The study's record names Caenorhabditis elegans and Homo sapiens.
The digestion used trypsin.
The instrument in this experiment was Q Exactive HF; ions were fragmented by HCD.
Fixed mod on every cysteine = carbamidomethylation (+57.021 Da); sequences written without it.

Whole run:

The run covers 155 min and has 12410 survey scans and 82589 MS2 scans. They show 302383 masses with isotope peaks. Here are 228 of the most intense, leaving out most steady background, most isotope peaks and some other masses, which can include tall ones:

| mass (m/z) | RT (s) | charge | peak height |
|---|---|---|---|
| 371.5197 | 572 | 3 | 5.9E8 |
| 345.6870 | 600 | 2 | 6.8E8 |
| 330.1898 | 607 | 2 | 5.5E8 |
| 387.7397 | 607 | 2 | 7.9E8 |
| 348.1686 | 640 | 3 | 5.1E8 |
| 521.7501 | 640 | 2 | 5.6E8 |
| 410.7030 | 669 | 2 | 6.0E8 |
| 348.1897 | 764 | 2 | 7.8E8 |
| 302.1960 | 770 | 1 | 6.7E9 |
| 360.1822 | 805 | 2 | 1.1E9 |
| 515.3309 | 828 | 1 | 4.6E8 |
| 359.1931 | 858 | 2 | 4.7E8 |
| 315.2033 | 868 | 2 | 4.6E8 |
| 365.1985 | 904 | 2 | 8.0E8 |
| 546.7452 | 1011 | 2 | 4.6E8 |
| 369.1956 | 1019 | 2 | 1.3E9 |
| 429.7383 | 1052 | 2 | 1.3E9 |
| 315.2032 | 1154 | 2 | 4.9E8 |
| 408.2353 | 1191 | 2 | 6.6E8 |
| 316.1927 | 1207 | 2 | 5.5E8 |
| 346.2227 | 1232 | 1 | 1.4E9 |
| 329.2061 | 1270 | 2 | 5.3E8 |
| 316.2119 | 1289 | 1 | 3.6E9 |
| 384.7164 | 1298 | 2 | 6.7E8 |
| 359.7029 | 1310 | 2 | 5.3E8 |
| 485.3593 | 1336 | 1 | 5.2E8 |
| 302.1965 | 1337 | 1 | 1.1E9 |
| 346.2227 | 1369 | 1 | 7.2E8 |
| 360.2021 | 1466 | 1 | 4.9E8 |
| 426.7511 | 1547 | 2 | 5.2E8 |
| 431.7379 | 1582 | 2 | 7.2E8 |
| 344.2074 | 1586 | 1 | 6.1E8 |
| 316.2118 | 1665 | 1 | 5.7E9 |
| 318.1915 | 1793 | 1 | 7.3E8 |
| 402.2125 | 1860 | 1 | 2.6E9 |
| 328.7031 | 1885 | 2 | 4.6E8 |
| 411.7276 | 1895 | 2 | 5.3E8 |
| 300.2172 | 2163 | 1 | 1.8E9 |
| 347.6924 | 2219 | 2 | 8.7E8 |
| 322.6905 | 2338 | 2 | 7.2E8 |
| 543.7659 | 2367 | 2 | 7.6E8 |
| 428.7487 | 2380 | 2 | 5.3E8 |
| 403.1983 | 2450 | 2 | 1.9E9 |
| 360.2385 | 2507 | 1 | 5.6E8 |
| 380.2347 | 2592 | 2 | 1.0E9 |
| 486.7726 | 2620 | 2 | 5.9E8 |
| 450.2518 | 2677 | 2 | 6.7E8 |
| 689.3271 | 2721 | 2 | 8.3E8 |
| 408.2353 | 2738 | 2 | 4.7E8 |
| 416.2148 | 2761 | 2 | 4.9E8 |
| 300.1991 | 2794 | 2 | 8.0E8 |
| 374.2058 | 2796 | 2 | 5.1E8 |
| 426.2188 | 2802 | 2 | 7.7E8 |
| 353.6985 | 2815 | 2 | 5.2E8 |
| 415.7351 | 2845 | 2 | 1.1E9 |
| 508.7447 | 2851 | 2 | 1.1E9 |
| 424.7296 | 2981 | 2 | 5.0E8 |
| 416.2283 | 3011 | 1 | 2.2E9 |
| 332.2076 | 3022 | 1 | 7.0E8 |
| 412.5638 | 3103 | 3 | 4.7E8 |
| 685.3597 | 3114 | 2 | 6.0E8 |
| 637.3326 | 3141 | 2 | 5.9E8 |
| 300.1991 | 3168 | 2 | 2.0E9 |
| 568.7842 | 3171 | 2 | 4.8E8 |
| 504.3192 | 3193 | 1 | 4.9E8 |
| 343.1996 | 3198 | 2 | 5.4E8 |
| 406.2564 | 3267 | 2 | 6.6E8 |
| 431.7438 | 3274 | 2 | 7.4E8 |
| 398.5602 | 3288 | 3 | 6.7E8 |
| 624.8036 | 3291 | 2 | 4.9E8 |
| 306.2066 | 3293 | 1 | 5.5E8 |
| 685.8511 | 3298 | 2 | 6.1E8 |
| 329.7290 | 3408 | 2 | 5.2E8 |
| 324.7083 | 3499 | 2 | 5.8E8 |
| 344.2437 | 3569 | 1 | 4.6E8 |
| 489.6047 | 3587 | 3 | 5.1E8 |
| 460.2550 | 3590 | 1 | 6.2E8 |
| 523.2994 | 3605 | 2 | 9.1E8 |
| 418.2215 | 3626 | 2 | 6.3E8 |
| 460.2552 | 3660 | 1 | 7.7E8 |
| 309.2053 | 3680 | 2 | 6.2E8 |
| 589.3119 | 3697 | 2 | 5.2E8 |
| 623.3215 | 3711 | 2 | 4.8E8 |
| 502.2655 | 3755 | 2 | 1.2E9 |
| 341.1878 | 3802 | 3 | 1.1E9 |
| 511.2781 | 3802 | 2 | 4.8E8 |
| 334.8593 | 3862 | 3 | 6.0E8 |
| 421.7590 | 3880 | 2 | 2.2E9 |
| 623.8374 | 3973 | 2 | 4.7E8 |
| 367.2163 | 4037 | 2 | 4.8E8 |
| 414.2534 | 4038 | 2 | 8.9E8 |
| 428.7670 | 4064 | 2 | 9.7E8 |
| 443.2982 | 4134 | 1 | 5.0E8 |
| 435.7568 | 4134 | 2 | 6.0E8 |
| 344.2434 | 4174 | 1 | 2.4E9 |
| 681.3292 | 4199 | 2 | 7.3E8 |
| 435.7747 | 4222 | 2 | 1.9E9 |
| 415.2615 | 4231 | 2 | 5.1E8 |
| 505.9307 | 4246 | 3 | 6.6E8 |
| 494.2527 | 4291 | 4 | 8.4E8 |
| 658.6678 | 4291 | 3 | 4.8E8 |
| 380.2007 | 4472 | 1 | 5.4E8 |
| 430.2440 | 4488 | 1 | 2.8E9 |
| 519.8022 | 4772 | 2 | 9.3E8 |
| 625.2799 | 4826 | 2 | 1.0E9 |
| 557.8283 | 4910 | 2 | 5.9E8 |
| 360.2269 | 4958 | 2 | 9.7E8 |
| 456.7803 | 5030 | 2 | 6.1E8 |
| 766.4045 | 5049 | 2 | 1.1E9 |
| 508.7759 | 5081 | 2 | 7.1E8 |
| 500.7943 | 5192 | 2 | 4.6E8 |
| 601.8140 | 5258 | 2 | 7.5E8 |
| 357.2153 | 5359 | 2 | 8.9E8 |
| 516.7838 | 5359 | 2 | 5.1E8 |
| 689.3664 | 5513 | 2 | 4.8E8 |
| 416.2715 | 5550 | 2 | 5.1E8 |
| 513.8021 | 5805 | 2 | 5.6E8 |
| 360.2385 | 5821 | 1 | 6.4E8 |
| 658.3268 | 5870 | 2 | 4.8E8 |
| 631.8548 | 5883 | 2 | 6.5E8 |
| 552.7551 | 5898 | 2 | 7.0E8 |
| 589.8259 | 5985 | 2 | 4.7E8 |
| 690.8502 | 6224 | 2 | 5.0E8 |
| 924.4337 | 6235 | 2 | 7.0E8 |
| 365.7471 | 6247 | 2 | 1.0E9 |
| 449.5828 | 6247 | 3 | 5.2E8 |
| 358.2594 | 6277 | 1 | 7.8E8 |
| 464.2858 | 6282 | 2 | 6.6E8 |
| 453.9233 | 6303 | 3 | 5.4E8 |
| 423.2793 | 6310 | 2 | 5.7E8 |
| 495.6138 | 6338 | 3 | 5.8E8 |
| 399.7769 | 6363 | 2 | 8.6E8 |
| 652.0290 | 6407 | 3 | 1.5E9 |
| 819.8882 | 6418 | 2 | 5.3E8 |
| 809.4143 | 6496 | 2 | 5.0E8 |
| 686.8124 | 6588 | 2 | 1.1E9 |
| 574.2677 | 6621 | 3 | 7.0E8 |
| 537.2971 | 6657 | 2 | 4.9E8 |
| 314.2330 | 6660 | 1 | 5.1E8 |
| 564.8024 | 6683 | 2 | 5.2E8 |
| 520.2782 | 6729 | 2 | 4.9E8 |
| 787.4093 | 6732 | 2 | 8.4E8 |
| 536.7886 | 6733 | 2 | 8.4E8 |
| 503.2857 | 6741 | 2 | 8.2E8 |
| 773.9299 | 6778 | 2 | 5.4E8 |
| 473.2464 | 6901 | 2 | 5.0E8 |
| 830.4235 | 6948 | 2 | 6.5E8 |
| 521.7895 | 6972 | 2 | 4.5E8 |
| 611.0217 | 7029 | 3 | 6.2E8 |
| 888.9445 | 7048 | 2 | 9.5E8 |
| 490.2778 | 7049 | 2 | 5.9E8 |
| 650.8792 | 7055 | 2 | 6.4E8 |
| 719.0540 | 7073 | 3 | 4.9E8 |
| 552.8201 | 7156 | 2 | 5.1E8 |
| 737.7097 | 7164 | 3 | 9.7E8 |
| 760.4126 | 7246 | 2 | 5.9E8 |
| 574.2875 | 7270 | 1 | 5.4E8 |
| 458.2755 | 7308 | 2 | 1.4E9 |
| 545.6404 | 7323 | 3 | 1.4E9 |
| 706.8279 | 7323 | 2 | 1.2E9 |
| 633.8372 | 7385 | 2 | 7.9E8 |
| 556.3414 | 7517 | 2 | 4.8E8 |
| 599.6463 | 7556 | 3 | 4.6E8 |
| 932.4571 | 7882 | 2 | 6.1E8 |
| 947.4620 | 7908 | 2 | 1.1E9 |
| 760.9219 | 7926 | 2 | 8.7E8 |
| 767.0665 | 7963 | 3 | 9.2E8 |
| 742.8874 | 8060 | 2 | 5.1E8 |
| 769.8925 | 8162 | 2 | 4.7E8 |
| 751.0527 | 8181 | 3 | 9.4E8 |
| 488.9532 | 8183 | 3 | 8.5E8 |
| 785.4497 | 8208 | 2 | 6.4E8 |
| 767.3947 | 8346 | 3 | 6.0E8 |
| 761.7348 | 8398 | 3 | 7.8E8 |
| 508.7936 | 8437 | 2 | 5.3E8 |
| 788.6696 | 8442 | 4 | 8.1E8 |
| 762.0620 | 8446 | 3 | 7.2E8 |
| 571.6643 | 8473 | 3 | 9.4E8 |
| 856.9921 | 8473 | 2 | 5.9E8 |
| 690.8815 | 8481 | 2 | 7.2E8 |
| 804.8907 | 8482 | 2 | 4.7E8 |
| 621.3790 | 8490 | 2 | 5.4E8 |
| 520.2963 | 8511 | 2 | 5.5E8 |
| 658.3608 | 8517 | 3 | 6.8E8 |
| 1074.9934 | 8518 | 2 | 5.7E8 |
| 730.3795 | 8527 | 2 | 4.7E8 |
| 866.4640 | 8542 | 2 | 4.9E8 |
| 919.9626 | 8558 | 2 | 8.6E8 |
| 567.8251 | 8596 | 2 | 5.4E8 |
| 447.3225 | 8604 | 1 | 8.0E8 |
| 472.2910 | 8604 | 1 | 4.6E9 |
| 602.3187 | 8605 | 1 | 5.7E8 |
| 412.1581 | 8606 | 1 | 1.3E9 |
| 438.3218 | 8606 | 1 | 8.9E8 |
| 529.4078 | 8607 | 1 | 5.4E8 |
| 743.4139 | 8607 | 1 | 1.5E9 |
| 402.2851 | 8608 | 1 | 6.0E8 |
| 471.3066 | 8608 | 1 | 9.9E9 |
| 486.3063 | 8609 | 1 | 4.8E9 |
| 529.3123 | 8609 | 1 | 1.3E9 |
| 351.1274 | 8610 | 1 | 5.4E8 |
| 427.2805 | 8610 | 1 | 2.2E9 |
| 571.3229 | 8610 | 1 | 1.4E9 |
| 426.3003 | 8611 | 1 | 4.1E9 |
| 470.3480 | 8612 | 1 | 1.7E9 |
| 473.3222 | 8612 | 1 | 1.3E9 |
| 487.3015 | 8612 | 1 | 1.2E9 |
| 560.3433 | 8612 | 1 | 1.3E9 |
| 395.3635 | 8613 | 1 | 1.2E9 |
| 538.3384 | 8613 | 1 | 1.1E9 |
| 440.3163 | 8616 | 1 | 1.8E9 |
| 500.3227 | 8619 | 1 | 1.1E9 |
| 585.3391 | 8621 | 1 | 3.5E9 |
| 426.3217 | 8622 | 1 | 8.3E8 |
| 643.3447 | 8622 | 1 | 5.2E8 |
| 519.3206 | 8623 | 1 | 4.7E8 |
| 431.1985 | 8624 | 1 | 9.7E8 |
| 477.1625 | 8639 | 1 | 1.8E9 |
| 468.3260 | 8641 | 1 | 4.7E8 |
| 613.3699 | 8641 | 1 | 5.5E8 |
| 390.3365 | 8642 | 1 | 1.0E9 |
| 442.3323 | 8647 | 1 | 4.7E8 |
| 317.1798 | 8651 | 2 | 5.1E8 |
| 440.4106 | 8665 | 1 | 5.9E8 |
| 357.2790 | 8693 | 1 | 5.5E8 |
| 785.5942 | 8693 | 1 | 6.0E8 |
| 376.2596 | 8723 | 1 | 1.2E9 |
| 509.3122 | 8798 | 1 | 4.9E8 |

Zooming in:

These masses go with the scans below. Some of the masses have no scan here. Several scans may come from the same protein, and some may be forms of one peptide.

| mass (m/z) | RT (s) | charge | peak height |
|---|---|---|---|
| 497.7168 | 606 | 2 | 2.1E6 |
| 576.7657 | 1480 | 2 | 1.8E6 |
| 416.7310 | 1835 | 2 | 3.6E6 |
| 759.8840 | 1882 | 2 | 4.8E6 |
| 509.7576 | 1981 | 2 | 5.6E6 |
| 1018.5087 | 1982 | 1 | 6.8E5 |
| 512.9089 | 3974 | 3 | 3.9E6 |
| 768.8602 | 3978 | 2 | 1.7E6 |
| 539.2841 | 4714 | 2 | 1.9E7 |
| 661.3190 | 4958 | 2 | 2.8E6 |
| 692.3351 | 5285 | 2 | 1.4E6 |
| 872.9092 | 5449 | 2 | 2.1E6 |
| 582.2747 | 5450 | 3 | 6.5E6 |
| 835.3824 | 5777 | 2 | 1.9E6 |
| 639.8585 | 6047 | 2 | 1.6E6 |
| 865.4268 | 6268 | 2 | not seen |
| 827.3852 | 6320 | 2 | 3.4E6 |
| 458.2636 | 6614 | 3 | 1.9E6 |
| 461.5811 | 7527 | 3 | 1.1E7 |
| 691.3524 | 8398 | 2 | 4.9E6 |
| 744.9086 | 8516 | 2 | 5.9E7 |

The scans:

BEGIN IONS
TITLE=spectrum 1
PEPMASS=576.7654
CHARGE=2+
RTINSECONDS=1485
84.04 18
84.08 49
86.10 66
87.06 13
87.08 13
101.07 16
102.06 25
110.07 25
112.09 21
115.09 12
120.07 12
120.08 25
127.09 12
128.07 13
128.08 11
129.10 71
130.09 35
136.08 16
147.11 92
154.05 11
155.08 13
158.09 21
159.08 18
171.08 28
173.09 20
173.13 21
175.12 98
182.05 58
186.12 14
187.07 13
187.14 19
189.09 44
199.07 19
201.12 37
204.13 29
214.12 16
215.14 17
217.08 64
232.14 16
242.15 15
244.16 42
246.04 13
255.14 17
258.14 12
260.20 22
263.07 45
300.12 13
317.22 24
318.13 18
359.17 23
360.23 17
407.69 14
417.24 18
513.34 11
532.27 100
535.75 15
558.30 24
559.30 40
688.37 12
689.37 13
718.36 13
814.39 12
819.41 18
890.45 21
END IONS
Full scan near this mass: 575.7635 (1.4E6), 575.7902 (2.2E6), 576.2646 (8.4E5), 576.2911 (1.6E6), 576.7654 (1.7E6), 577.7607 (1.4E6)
Peak assignments:
y1 +K 147.11
y2 +G 204.13
y3 +L 317.22
y7 718.36
y8 +T 819.41
y9 +A 890.45
b2 +DM[Oxidation] 263.07
y1-H2O 129.10
y1-NH3 130.09
y2-H2O 186.12
b2-CH4SO 199.07
E-H2O immonium 84.04
K-NH3 immonium 84.08
L/I immonium 86.10
Q immonium 101.07
E immonium 102.06
Best hit: DM[Oxidation]ATSGEQLGK (0.99)

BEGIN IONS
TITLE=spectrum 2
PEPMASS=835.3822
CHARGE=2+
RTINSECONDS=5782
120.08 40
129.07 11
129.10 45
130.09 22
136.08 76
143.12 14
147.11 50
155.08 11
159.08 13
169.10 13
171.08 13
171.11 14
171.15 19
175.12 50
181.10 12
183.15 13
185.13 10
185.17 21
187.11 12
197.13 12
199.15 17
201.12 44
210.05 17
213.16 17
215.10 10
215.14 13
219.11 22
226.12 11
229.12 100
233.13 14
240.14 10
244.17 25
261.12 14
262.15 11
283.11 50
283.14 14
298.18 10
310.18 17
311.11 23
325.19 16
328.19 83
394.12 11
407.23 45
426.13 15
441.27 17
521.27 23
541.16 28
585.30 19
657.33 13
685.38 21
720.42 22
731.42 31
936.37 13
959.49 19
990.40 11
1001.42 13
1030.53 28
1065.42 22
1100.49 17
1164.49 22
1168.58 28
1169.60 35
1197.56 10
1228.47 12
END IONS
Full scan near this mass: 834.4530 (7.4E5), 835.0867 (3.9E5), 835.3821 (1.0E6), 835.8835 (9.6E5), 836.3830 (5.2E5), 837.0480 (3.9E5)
Peak assignments:
y1 +K 147.11
y2 +Y 310.18
y3 +P 407.23
y4 +N 521.27
y8 959.49
y9 +A 1030.53
b2 +M[Oxidation]Y 311.11
b3 +D 426.13
b4 +D 541.16
y1-H2O 129.10
y1-NH3 130.09
a2 283.11
internal NPL 325.19
internal YDD 394.12
internal PLNPY 585.30
Y immonium 136.08
Best hit: M[Oxidation]YDDVANNPLNPYK (0.99)

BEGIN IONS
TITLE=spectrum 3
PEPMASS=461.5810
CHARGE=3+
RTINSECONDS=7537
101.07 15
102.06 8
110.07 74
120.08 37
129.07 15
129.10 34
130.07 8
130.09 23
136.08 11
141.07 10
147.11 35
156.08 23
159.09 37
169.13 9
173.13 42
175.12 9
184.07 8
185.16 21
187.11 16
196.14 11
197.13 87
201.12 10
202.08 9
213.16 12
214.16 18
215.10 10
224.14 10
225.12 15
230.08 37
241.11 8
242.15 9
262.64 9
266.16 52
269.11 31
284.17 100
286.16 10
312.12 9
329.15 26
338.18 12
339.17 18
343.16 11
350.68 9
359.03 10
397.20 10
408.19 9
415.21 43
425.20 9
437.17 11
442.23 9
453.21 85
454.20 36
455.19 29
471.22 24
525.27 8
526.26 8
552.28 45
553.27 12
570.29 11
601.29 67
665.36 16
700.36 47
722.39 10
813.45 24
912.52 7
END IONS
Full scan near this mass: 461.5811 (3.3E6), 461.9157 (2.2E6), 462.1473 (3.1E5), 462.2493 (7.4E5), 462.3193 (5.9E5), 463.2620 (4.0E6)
Peak assignments:
y1 +K 147.11
y2 +H 284.17
y3 +M 415.21
y4 +W 601.29
y5 +V 700.36
y5++ 350.68
y6 +L 813.45
y7 +V 912.52
b2 +QL 242.15
b4 +ND 471.22
b5 +V 570.29
y1-H2O 129.10
y1-NH3 130.09
y2-H2O 266.16
y3-H2O 397.20
b2-H2O 224.14
b2-NH3 225.12
b3-H2O 338.18
b3-NH3 339.17
b4-H2O 453.21
b4-NH3 454.20
b5-H2O 552.28
b6-H2O 665.36
a1 101.07
a2 214.16
internal VL-CO 185.16
internal DV-CO 187.11
internal ND-CO 202.08
internal VL 213.16
internal DV 215.10
internal ND 230.08
internal MH-CO 241.11
internal MH 269.11
internal VW 286.16
internal NDV 329.15
internal LND 343.16
internal LNDV 442.23
internal WMH 455.19
H immonium 110.07
W immonium 159.09
Best hit: QLNDVLVWMHK (0.99)

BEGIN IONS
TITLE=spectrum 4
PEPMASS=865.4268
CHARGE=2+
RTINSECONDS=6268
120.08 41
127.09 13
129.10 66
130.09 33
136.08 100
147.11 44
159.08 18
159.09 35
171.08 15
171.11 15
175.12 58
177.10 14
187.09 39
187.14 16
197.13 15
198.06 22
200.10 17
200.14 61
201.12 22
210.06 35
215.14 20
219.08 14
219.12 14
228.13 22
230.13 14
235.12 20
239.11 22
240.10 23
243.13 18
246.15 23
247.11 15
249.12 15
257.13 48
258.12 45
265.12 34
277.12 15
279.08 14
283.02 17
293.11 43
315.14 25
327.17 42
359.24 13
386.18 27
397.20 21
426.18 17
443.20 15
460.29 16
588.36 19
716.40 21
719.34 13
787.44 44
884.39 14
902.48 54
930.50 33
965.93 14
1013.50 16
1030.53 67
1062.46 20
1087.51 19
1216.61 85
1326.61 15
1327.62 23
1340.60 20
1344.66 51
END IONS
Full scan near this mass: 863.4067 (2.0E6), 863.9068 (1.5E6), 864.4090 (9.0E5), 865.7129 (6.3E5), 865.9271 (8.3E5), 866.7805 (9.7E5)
Peak assignments:
y1 +R 175.12
y2 +A 246.15
y3 +L 359.24
y4 +T 460.29
y5 +Q 588.36
y6 +Q 716.40
y7 +A 787.44
y8 +D 902.48
y9 +Q 1030.53
y10 +W 1216.61
y11 +Q 1344.66
b2 +AW 258.12
b3 +Q 386.18
y9-NH3 1013.50
y11-NH3 1327.62
a2 230.13
W immonium 159.09
Best hit: AWQQWQDAQQTLAR (0.99)

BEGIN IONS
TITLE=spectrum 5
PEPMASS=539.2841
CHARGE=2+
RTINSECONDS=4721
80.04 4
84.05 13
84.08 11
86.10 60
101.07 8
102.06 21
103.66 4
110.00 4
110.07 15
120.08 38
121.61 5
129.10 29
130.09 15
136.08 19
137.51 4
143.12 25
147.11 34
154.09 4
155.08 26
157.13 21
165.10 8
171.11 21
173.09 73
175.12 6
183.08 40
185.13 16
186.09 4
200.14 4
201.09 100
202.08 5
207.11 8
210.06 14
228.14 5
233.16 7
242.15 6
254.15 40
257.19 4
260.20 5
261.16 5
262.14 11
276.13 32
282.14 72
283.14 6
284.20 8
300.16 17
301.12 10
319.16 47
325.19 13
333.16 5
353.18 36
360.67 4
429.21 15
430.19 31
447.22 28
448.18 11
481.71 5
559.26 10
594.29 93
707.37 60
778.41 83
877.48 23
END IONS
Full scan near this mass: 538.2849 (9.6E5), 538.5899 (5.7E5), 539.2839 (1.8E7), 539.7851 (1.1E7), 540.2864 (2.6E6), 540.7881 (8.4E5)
Peak assignments:
y1 +K 147.11
y2 +D 262.14
y3 +G 319.16
y4 +Q 447.22
y5 +F 594.29
y6 +L 707.37
y7 +A 778.41
y8 +V 877.48
b2 +EA 201.09
b3 +V 300.16
y1-H2O 129.10
y1-NH3 130.09
y4-H2O 429.21
y4-NH3 430.19
b2-H2O 183.08
b3-H2O 282.14
b4-H2O 353.18
a1 102.06
a2 173.09
internal AV-CO 143.12
internal AL-CO 157.13
internal AV 171.11
internal AL 185.13
internal QG 186.09
internal LF-CO 233.16
internal AVA 242.15
internal LF 261.16
internal FQ 276.13
internal VAL 284.20
internal QGD 301.12
internal FQG 333.16
internal FQGD 448.18
E-H2O immonium 84.05
K-NH3 immonium 84.08
L/I immonium 86.10
Q immonium 101.07
F immonium 120.08
Best hit: EAVALFQGDK (0.99)

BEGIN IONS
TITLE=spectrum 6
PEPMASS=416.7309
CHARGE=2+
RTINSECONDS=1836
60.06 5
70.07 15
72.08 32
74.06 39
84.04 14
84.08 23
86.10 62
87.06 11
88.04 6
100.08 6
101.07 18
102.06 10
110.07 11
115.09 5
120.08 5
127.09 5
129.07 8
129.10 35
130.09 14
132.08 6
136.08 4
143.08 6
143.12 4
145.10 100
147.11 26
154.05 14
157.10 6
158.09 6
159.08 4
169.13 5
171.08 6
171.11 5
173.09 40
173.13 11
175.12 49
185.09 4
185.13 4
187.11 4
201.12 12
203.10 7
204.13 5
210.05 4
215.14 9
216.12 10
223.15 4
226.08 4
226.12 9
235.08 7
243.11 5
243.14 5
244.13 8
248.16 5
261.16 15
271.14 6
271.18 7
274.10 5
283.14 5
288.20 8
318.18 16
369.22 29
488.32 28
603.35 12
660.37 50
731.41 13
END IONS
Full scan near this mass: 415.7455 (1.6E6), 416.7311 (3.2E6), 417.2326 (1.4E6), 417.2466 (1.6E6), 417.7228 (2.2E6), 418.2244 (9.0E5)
Peak assignments:
y1 +R 175.12
y2 +L 288.20
y4 +TV 488.32
y5 +D 603.35
y6 +G 660.37
y7 +A 731.41
b2 +TA 173.09
y1-NH3 158.09
y2-NH3 271.18
a1 74.06
a2 145.10
internal AG-CO 101.07
internal AG 129.07
internal TV-CO 173.13
internal TV 201.12
internal GDT 274.10
V immonium 72.08
L/I immonium 86.10
D immonium 88.04
Best hit: TAGDTVLR (0.99)

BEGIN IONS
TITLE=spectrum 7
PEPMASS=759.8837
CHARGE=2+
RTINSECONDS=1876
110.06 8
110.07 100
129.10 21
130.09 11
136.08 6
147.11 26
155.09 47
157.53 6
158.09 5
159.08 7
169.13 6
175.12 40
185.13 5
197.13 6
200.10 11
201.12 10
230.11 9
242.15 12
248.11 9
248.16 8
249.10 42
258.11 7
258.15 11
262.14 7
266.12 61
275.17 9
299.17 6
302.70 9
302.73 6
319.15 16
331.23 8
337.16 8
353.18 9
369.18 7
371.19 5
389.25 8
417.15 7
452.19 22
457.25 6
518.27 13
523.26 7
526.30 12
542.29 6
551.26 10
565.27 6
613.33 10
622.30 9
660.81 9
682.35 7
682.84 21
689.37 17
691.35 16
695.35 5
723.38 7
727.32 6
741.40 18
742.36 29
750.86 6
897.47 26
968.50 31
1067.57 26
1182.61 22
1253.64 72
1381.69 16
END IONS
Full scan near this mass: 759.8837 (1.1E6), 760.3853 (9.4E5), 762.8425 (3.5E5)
Peak assignments:
y1 +R 175.12
y3 +TL 389.25
y4 +H 526.30
y5 +Y 689.37
y7 +HA 897.47
y8 +A 968.50
y9 +V 1067.57
y10 +D 1182.61
y11 +A 1253.64
y12 +Q 1381.69
y12++ 691.35
b2 +HQ 266.12
b3 +A 337.16
b4 +D 452.19
b5 +V 551.26
b6 +A 622.30
y1-NH3 158.09
y12-H2O++ 682.35
y12-NH3++ 682.84
b2-H2O 248.11
b2-NH3 249.10
b3-H2O 319.15
a5 523.26
internal QA 200.10
H immonium 110.07
Y immonium 136.08
Best hit: HQADVAHAYHTLR (0.99)

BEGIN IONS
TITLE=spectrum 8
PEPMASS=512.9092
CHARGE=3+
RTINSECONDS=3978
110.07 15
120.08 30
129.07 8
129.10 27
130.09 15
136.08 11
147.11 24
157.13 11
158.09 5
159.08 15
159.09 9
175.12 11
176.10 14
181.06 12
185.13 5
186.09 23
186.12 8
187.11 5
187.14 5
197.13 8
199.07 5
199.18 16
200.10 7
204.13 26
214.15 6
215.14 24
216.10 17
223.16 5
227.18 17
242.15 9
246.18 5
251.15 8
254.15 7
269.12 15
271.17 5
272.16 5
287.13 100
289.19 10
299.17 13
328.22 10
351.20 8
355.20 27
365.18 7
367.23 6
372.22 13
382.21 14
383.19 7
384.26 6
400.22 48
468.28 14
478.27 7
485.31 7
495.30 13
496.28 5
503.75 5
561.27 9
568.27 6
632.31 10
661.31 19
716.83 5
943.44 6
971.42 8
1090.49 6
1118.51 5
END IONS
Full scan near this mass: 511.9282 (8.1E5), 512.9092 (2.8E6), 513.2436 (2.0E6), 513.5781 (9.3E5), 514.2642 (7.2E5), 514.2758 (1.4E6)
Peak assignments:
y1 +K 147.11
y2 +G 204.13
y3 +F 351.20
y3++ 176.10
y9++ 503.75
y10++ +E 568.27
y11++ +W 661.31
b2 +SQ 216.10
y1-H2O 129.10
y1-NH3 130.09
y2-H2O 186.12
y2-NH3 187.11
y10-NH3 1118.51
y12-NH3++ 716.83
b2-NH3 199.07
F immonium 120.08
W immonium 159.09
Best hit: SQWERPDESAFGK (0.99)

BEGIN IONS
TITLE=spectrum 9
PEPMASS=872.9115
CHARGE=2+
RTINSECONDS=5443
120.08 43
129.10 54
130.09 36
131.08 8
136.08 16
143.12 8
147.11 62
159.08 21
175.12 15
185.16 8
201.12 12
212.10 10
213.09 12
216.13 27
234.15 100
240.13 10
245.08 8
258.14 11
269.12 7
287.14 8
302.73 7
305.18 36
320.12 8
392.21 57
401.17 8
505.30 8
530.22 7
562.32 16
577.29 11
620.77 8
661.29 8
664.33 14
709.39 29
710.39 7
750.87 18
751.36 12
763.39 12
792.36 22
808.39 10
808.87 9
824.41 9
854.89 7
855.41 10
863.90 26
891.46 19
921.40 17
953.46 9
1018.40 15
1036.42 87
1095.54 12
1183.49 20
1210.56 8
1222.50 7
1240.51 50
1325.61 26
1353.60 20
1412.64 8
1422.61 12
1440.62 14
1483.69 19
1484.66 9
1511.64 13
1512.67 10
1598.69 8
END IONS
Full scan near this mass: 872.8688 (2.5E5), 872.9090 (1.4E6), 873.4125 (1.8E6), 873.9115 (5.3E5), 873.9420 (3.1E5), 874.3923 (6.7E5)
Peak assignments:
y1 +K 147.11
y2 +S 234.15
y3 +A 305.18
y4 +S 392.21
y5 +L 505.30
y6 +G 562.32
y7 +F 709.39
y8 +D 824.41
y9 +E 953.46
y13++ 750.87
y14++ +D 808.39
b2 +ED 245.08
b3 +R 401.17
b4 +E 530.22
b6 +YV 792.36
b7 +E 921.40
b8 +D 1036.42
b9 +F 1183.49
b10 +G 1240.51
b10++ 620.77
b11 +L 1353.60
b12 +S 1440.62
b14 +AS 1598.69
y1-H2O 129.10
y1-NH3 130.09
y2-H2O 216.13
y13-NH3 1483.69
b8-H2O 1018.40
b10-H2O 1222.50
b12-H2O 1422.61
a11 1325.61
a12 1412.64
parent-H2O++ 863.90
internal SA-CO 131.08
internal SA 159.08
internal LS 201.12
internal GLS-H2O 240.13
internal GLS 258.14
internal DFG 320.12
F immonium 120.08
Y immonium 136.08
Best hit: EDREYVEDFGLSASK (0.99)

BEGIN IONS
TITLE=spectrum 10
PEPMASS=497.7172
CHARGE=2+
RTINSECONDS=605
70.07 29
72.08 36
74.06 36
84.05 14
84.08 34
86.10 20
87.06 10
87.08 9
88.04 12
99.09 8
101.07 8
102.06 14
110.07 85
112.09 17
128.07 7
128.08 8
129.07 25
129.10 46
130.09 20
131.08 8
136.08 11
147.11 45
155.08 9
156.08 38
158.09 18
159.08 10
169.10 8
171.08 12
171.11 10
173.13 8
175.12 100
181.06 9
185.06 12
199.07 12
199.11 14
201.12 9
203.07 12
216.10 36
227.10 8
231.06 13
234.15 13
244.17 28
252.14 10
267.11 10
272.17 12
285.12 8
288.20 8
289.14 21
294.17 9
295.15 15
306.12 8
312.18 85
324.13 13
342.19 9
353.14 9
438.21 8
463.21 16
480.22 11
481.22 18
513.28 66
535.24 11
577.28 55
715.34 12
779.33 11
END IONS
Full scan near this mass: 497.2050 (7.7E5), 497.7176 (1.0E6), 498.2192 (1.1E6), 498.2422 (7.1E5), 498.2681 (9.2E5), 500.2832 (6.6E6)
Peak assignments:
y1 +R 175.12
y4 +AM[Oxidation]S 480.22
y5 +P 577.28
y5++ 289.14
y7 +SD 779.33
b2 +TN 216.10
y1-NH3 158.09
y4-NH3 463.21
y5-CH4SO 513.28
y7-CH4SO 715.34
b2-NH3 199.07
b3-H2O 285.12
a1 74.06
P immonium 70.07
N immonium 87.06
D immonium 88.04
R-NH3 immonium 112.09
Best hit: TNSDPAM[Oxidation]SR (0.98)

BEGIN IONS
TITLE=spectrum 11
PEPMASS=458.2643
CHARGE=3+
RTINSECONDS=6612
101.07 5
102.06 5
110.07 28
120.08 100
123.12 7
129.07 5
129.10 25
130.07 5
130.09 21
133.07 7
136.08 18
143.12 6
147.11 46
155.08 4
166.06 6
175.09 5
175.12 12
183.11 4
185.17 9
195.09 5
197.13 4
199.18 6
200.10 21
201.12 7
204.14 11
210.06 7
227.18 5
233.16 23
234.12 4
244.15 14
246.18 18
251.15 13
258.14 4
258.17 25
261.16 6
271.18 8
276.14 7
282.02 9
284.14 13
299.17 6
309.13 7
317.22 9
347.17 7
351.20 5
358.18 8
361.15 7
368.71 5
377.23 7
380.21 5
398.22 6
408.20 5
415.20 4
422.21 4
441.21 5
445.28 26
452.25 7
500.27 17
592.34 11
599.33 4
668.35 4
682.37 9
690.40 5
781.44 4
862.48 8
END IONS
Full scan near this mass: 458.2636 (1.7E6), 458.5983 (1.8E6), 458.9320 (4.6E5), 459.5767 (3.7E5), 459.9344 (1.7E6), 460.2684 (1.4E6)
Peak assignments:
y1 +K 147.11
y2 +V 246.18
y3 +A 317.22
y5 +GA 445.28
y6 +F 592.34
y9 +GNV 862.48
y10++ +H 500.27
b2 +LF 261.16
b6 682.37
b7 +V 781.44
y1-H2O 129.10
y1-NH3 130.09
a2 233.16
internal GA-CO 101.07
internal GA 129.07
internal HG 195.09
internal GAA 200.10
internal LH 251.15
internal FGA 276.14
internal GAAV 299.17
internal HGN 309.13
internal FGAA 347.17
internal FLH 398.22
internal HGNV 408.20
internal LHGN 422.21
H immonium 110.07
F immonium 120.08
Best hit: LFLHGNVFGAAVK (0.99)

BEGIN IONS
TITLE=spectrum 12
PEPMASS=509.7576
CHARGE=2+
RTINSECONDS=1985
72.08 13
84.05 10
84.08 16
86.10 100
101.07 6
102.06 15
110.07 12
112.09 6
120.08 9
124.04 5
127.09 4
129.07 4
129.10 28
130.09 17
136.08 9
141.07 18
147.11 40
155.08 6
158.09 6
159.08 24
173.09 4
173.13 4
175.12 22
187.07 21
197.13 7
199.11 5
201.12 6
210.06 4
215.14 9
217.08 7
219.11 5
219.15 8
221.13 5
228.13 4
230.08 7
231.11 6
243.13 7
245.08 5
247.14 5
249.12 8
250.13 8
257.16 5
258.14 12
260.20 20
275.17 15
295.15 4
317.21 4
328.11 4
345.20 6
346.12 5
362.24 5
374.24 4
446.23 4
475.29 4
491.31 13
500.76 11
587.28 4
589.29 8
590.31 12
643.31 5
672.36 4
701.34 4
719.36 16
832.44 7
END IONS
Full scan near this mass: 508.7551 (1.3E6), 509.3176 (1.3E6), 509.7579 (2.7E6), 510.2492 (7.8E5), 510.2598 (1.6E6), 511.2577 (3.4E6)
Peak assignments:
y1 +K 147.11
y2 +Q 275.17
y3 +V 374.24
y4 +T 475.29
y5 +D 590.31
y6 +E 719.36
y7 +I 832.44
b2 +GE 187.07
y1-H2O 129.10
y1-NH3 130.09
y2-H2O 257.16
y2-NH3 258.14
y6-H2O 701.34
a2 159.08
parent-H2O++ 500.76
internal TV-CO 173.13
internal TV 201.12
internal EI-CO 215.14
internal DT 217.08
internal VQ 228.13
internal EI 243.13
internal ED 245.08
internal EDT-H2O 328.11
internal EDT 346.12
V immonium 72.08
E-H2O immonium 84.05
K-NH3 immonium 84.08
L/I immonium 86.10
Q immonium 101.07
E immonium 102.06
Best hit: GEIEDTVQK (0.99)

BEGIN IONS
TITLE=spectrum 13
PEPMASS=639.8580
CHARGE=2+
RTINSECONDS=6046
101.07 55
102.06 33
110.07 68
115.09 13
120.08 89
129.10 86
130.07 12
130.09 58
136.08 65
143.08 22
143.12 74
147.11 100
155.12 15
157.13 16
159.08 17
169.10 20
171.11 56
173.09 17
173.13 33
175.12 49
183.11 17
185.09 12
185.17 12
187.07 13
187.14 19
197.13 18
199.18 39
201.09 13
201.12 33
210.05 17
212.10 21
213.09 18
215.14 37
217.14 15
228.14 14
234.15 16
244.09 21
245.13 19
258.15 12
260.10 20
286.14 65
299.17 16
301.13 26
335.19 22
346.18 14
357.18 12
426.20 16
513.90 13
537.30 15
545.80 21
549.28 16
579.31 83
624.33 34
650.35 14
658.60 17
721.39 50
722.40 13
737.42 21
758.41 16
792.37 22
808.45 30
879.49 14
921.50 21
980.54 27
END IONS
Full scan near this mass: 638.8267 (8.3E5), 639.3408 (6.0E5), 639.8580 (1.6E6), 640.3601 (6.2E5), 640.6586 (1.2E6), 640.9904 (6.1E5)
Peak assignments:
y1 +K 147.11
y5 537.30
y6 +S 624.33
y7 +L 737.42
y8 +A 808.45
y9 +A 879.49
y10 +T 980.54
b2 +AV 171.11
b3 +Q 299.17
y1-H2O 129.10
y1-NH3 130.09
y11-H2O++ 545.80
a2 143.12
Q immonium 101.07
F immonium 120.08
Best hit: AVQTAALSSFGVK (0.99)

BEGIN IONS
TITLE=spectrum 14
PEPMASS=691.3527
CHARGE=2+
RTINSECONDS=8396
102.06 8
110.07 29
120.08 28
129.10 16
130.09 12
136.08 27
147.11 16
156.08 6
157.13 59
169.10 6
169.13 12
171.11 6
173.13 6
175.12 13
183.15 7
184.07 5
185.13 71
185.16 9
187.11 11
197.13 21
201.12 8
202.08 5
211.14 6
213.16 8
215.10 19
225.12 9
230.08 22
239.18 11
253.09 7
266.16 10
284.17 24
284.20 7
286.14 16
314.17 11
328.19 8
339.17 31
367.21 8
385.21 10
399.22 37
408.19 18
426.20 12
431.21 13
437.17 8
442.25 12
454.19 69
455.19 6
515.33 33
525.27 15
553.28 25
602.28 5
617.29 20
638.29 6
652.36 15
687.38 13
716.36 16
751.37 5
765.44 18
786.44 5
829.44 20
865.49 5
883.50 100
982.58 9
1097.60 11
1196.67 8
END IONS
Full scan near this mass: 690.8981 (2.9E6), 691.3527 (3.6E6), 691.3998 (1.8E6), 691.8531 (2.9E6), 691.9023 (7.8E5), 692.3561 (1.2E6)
Peak assignments:
y1 +K 147.11
y2 +H 284.17
y3 +M[Oxidation] 431.21
y4 +W 617.29
y5 +V 716.36
y6 +L 829.44
b2 +[Gln->pyro-Glu]-QL 225.12
b3 +N 339.17
b4 +D 454.19
y1-H2O 129.10
y1-NH3 130.09
y2-H2O 266.16
y3-CH4SO 367.21
y5-CH4SO 652.36
y6-CH4SO 765.44
b4-NH3 437.17
a2 197.13
a4 426.20
internal DVL 328.19
H immonium 110.07
Best hit: [Gln->pyro-Glu]-QLNDVLVWM[Oxidation]HK (0.99)

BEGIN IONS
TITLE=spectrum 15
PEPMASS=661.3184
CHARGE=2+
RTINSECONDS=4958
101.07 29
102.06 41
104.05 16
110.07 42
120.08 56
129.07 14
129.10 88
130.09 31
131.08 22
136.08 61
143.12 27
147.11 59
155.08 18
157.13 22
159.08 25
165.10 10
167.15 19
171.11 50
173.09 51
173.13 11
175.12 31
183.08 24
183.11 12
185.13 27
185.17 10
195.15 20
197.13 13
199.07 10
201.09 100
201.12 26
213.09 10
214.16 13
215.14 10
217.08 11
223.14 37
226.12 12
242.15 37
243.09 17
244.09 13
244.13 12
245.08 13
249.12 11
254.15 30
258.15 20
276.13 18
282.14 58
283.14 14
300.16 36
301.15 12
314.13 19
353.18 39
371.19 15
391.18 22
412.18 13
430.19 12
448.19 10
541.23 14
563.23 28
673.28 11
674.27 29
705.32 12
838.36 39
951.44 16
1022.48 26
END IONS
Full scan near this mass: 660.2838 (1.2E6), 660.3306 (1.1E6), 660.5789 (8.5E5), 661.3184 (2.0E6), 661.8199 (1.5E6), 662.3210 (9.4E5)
Against scan 5, this peptide measures about 244.07 Da heavier. Recurring here: scan 5's b2 and b3. Moved by the same mass: scan 5's y1 to 391.18 (y3 here), y3 to 563.23 (y5 here), y5 to 838.36 (y7 here), y6 to 951.44 (y8 here), y7 to 1022.48 (y9 here).
Peak assignments:
y3 +KED 391.18
y5 +GD 563.23
y7 +FQ 838.36
y8 +L 951.44
y9 +A 1022.48
b2 +EA 201.09
b3 +V 300.16
b4 +A 371.19
y2-H2O 245.08
y6-H2O 673.28
y6-NH3 674.27
b2-H2O 183.08
b3-H2O 282.14
b4-H2O 353.18
a1 102.06
a2 173.09
internal AVA 242.15
internal GDK 301.15
internal GDKE 430.19
internal FQGD 448.19
Q immonium 101.07
F immonium 120.08
Best hit: EAVALFQGDKED (0.99)

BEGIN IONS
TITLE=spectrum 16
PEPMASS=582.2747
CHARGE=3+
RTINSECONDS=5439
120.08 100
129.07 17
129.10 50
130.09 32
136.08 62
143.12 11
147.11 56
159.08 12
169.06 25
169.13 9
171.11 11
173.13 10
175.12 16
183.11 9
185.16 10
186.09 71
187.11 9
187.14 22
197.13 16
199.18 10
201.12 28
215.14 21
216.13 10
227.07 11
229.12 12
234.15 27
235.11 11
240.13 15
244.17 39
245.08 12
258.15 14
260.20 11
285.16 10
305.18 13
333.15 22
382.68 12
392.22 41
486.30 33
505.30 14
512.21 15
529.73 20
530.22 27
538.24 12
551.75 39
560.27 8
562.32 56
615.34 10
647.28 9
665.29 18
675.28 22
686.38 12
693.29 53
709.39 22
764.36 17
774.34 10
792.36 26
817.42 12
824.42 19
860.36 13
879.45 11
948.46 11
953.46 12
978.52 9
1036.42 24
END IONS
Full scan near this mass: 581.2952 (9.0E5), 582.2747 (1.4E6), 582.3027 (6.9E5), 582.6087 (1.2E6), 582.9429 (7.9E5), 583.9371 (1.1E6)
The same neutral mass as scan 9, at another charge and at about the same time. Recurring here: scan 9's y2, y3, y4, y5, y6, y7, y8 and y9.
Peak assignments:
y1 +K 147.11
y2 +S 234.15
y3 +A 305.18
y4 +S 392.22
y5 +L 505.30
y6 +G 562.32
y7 +F 709.39
y8 +D 824.42
y9 +E 953.46
b2 +ED 245.08
b4 +RE 530.22
b5 +Y 693.29
b6 +V 792.36
b8 +ED 1036.42
y1-H2O 129.10
y1-NH3 130.09
y2-H2O 216.13
b2-H2O 227.07
b4-H2O 512.21
b5-H2O 675.28
b6-H2O 774.34
a5 665.29
a6 764.36
internal GL-CO 143.12
internal SA 159.08
internal GL 171.11
internal LS-CO 173.13
internal LS-H2O 183.11
internal LS 201.12
internal VE 229.12
internal GLS-H2O 240.13
internal GLS 258.15
F immonium 120.08
Y immonium 136.08
Best hit: EDREYVEDFGLSASK (0.99)

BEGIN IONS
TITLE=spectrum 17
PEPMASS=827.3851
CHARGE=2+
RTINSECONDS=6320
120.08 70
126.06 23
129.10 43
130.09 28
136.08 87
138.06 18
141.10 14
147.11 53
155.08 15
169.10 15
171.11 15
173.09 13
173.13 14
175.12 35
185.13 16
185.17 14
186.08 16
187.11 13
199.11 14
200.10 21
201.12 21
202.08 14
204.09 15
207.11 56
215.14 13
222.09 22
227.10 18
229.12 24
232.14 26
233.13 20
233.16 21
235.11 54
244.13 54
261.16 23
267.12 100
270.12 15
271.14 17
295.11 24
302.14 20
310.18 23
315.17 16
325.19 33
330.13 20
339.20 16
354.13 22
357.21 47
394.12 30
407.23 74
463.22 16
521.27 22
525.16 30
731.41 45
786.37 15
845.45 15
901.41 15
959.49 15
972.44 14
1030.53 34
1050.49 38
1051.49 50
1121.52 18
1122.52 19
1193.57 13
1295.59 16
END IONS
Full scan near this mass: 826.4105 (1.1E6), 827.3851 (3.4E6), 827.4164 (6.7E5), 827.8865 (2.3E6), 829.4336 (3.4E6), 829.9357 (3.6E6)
Compared with scan 2, the neutral mass is about 15.99 Da lighter. Recurring here: scan 2's y1, y2, y3, y4, y8 and y9. Shifted by that mass: that scan's b2 to 295.11, b4 to 525.16.
Peak assignments:
y1 +K 147.11
y2 +Y 310.18
y3 +P 407.23
y4 +N 521.27
y6 +PL 731.41
y7 +N 845.45
y8 +N 959.49
y9 +A 1030.53
b2 +MY 295.11
b4 +DD 525.16
y1-H2O 129.10
y1-NH3 130.09
a2 267.12
internal NPL 325.19
internal DDV 330.13
internal YDD 394.12
Y immonium 136.08
Best hit: MYDDVANNPLNPYK (0.99)

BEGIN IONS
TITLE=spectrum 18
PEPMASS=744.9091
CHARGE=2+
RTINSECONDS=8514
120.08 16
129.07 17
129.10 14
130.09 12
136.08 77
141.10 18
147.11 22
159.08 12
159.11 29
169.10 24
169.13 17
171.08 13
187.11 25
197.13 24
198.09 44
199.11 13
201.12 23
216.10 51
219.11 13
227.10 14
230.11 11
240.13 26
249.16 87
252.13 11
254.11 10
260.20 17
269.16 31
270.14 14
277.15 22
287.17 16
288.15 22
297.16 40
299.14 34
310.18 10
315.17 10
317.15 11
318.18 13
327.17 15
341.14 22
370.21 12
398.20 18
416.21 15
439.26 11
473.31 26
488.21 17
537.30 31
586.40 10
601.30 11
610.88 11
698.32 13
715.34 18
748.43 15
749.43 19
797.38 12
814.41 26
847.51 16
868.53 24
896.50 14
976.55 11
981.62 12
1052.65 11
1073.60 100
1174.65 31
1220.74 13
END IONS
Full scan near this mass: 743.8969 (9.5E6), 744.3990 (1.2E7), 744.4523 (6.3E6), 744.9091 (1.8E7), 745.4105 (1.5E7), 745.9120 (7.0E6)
Peak assignments:
y1 +K 147.11
y2 +L 260.20
y4 +NV 473.31
y7 +NFL 847.51
y8 +E 976.55
y9 +P 1073.60
y9++ 537.30
y10 +T 1174.65
b2 +GA 129.07
b3 +S 216.10
b4 +V 315.17
b5 +T 416.21
y1-H2O 129.10
y1-NH3 130.09
b3-H2O 198.09
b4-H2O 297.16
b5-H2O 398.20
a4 287.17
internal SVT-H2O 270.14
internal SVT 288.15
internal PEN 341.14
internal PENF 488.21
internal PENFL 601.30
internal PENFLN 715.34
F immonium 120.08
Best hit: GASVTPENFLNVLK (0.99)

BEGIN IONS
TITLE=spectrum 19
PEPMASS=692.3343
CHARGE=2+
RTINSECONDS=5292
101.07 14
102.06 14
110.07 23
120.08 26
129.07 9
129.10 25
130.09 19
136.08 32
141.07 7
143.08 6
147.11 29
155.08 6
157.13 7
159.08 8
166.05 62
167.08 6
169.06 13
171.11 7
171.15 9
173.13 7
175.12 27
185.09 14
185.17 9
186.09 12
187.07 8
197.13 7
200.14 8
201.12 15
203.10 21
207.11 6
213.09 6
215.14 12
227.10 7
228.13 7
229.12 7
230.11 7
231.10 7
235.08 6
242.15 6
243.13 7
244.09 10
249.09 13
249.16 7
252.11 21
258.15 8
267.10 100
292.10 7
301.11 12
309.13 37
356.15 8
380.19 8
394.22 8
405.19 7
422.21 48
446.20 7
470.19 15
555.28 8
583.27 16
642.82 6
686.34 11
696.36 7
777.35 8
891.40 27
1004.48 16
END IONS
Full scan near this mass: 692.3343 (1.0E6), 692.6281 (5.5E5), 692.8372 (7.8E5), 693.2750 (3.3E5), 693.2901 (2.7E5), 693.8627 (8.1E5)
Peak assignments:
y1 +M[Oxidation] 166.05
y2 +T 267.10
y3 +I 380.19
b2 +NH 252.11
b3 +G 309.13
b4 +I 422.21
b7 +PEE 777.35
b8 +N 891.40
b8++ 446.20
b9 +I 1004.48
y2-CH4SO 203.10
y2-H2O 249.09
b2-NH3 235.08
b3-NH3 292.10
b4-NH3 405.19
a4 394.22
internal GI 171.11
internal IT-H2O 197.13
internal NI-CO 200.14
internal IT 215.14
internal PE 227.10
internal NI 228.13
internal EN 244.09
internal PEE 356.15
internal PEEN 470.19
internal PEENII 696.36
E immonium 102.06
H immonium 110.07
Best hit: NHGIPEENIITM[Oxidation] (0.99)

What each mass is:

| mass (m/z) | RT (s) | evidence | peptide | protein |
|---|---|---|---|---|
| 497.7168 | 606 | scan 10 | TNSDPAM[Oxidation]SR | snx-1 |
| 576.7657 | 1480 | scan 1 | DM[Oxidation]ATSGEQLGK | snx-1 |
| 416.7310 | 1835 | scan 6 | TAGDTVLR | npp-12 |
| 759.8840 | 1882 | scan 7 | HQADVAHAYHTLR | lgmn-1 |
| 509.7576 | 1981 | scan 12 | GEIEDTVQK | snx-1 |
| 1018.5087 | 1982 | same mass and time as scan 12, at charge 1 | GEIEDTVQK | snx-1 |
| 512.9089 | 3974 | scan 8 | SQWERPDESAFGK | pinn-1 |
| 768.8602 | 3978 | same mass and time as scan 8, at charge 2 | SQWERPDESAFGK | pinn-1 |
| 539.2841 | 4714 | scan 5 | EAVALFQGDK | lgmn-1 |
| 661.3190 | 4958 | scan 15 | EAVALFQGDKED | lgmn-1 |
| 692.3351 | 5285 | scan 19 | NHGIPEENIITM[Oxidation] | lgmn-1 |
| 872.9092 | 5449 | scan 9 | EDREYVEDFGLSASK | lgmn-1 |
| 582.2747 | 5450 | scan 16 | EDREYVEDFGLSASK | lgmn-1 |
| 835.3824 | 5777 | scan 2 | M[Oxidation]YDDVANNPLNPYK | lgmn-1 |
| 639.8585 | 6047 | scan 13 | AVQTAALSSFGVK | snx-1 |
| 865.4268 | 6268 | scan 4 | AWQQWQDAQQTLAR | snx-1 |
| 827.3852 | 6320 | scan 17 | MYDDVANNPLNPYK | lgmn-1 |
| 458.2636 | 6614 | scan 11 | LFLHGNVFGAAVK | acox-3 |
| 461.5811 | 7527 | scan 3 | QLNDVLVWMHK | lgmn-1 |
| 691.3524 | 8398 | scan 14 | [Gln->pyro-Glu]-QLNDVLVWM[Oxidation]HK | lgmn-1 |
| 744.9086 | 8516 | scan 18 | GASVTPENFLNVLK | lgmn-1 |

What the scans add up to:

- Scans 1, 4, 10, 12 and 13: 5 peptides of PX domain-containing protein (snx-1, Q9GYJ9). These scans cover residues 170-178, 220-232, 286-296, 363-376 and 400-408 of its 472 residues.
- Scans 2, 3, 5, 7, 9, 14, 15, 16, 17, 18 and 19: 8 peptides of legumain (lgmn-1, G5EBF4). These scans cover residues 59-97, 119-132, 178-188 and 293-317 of its 462 residues.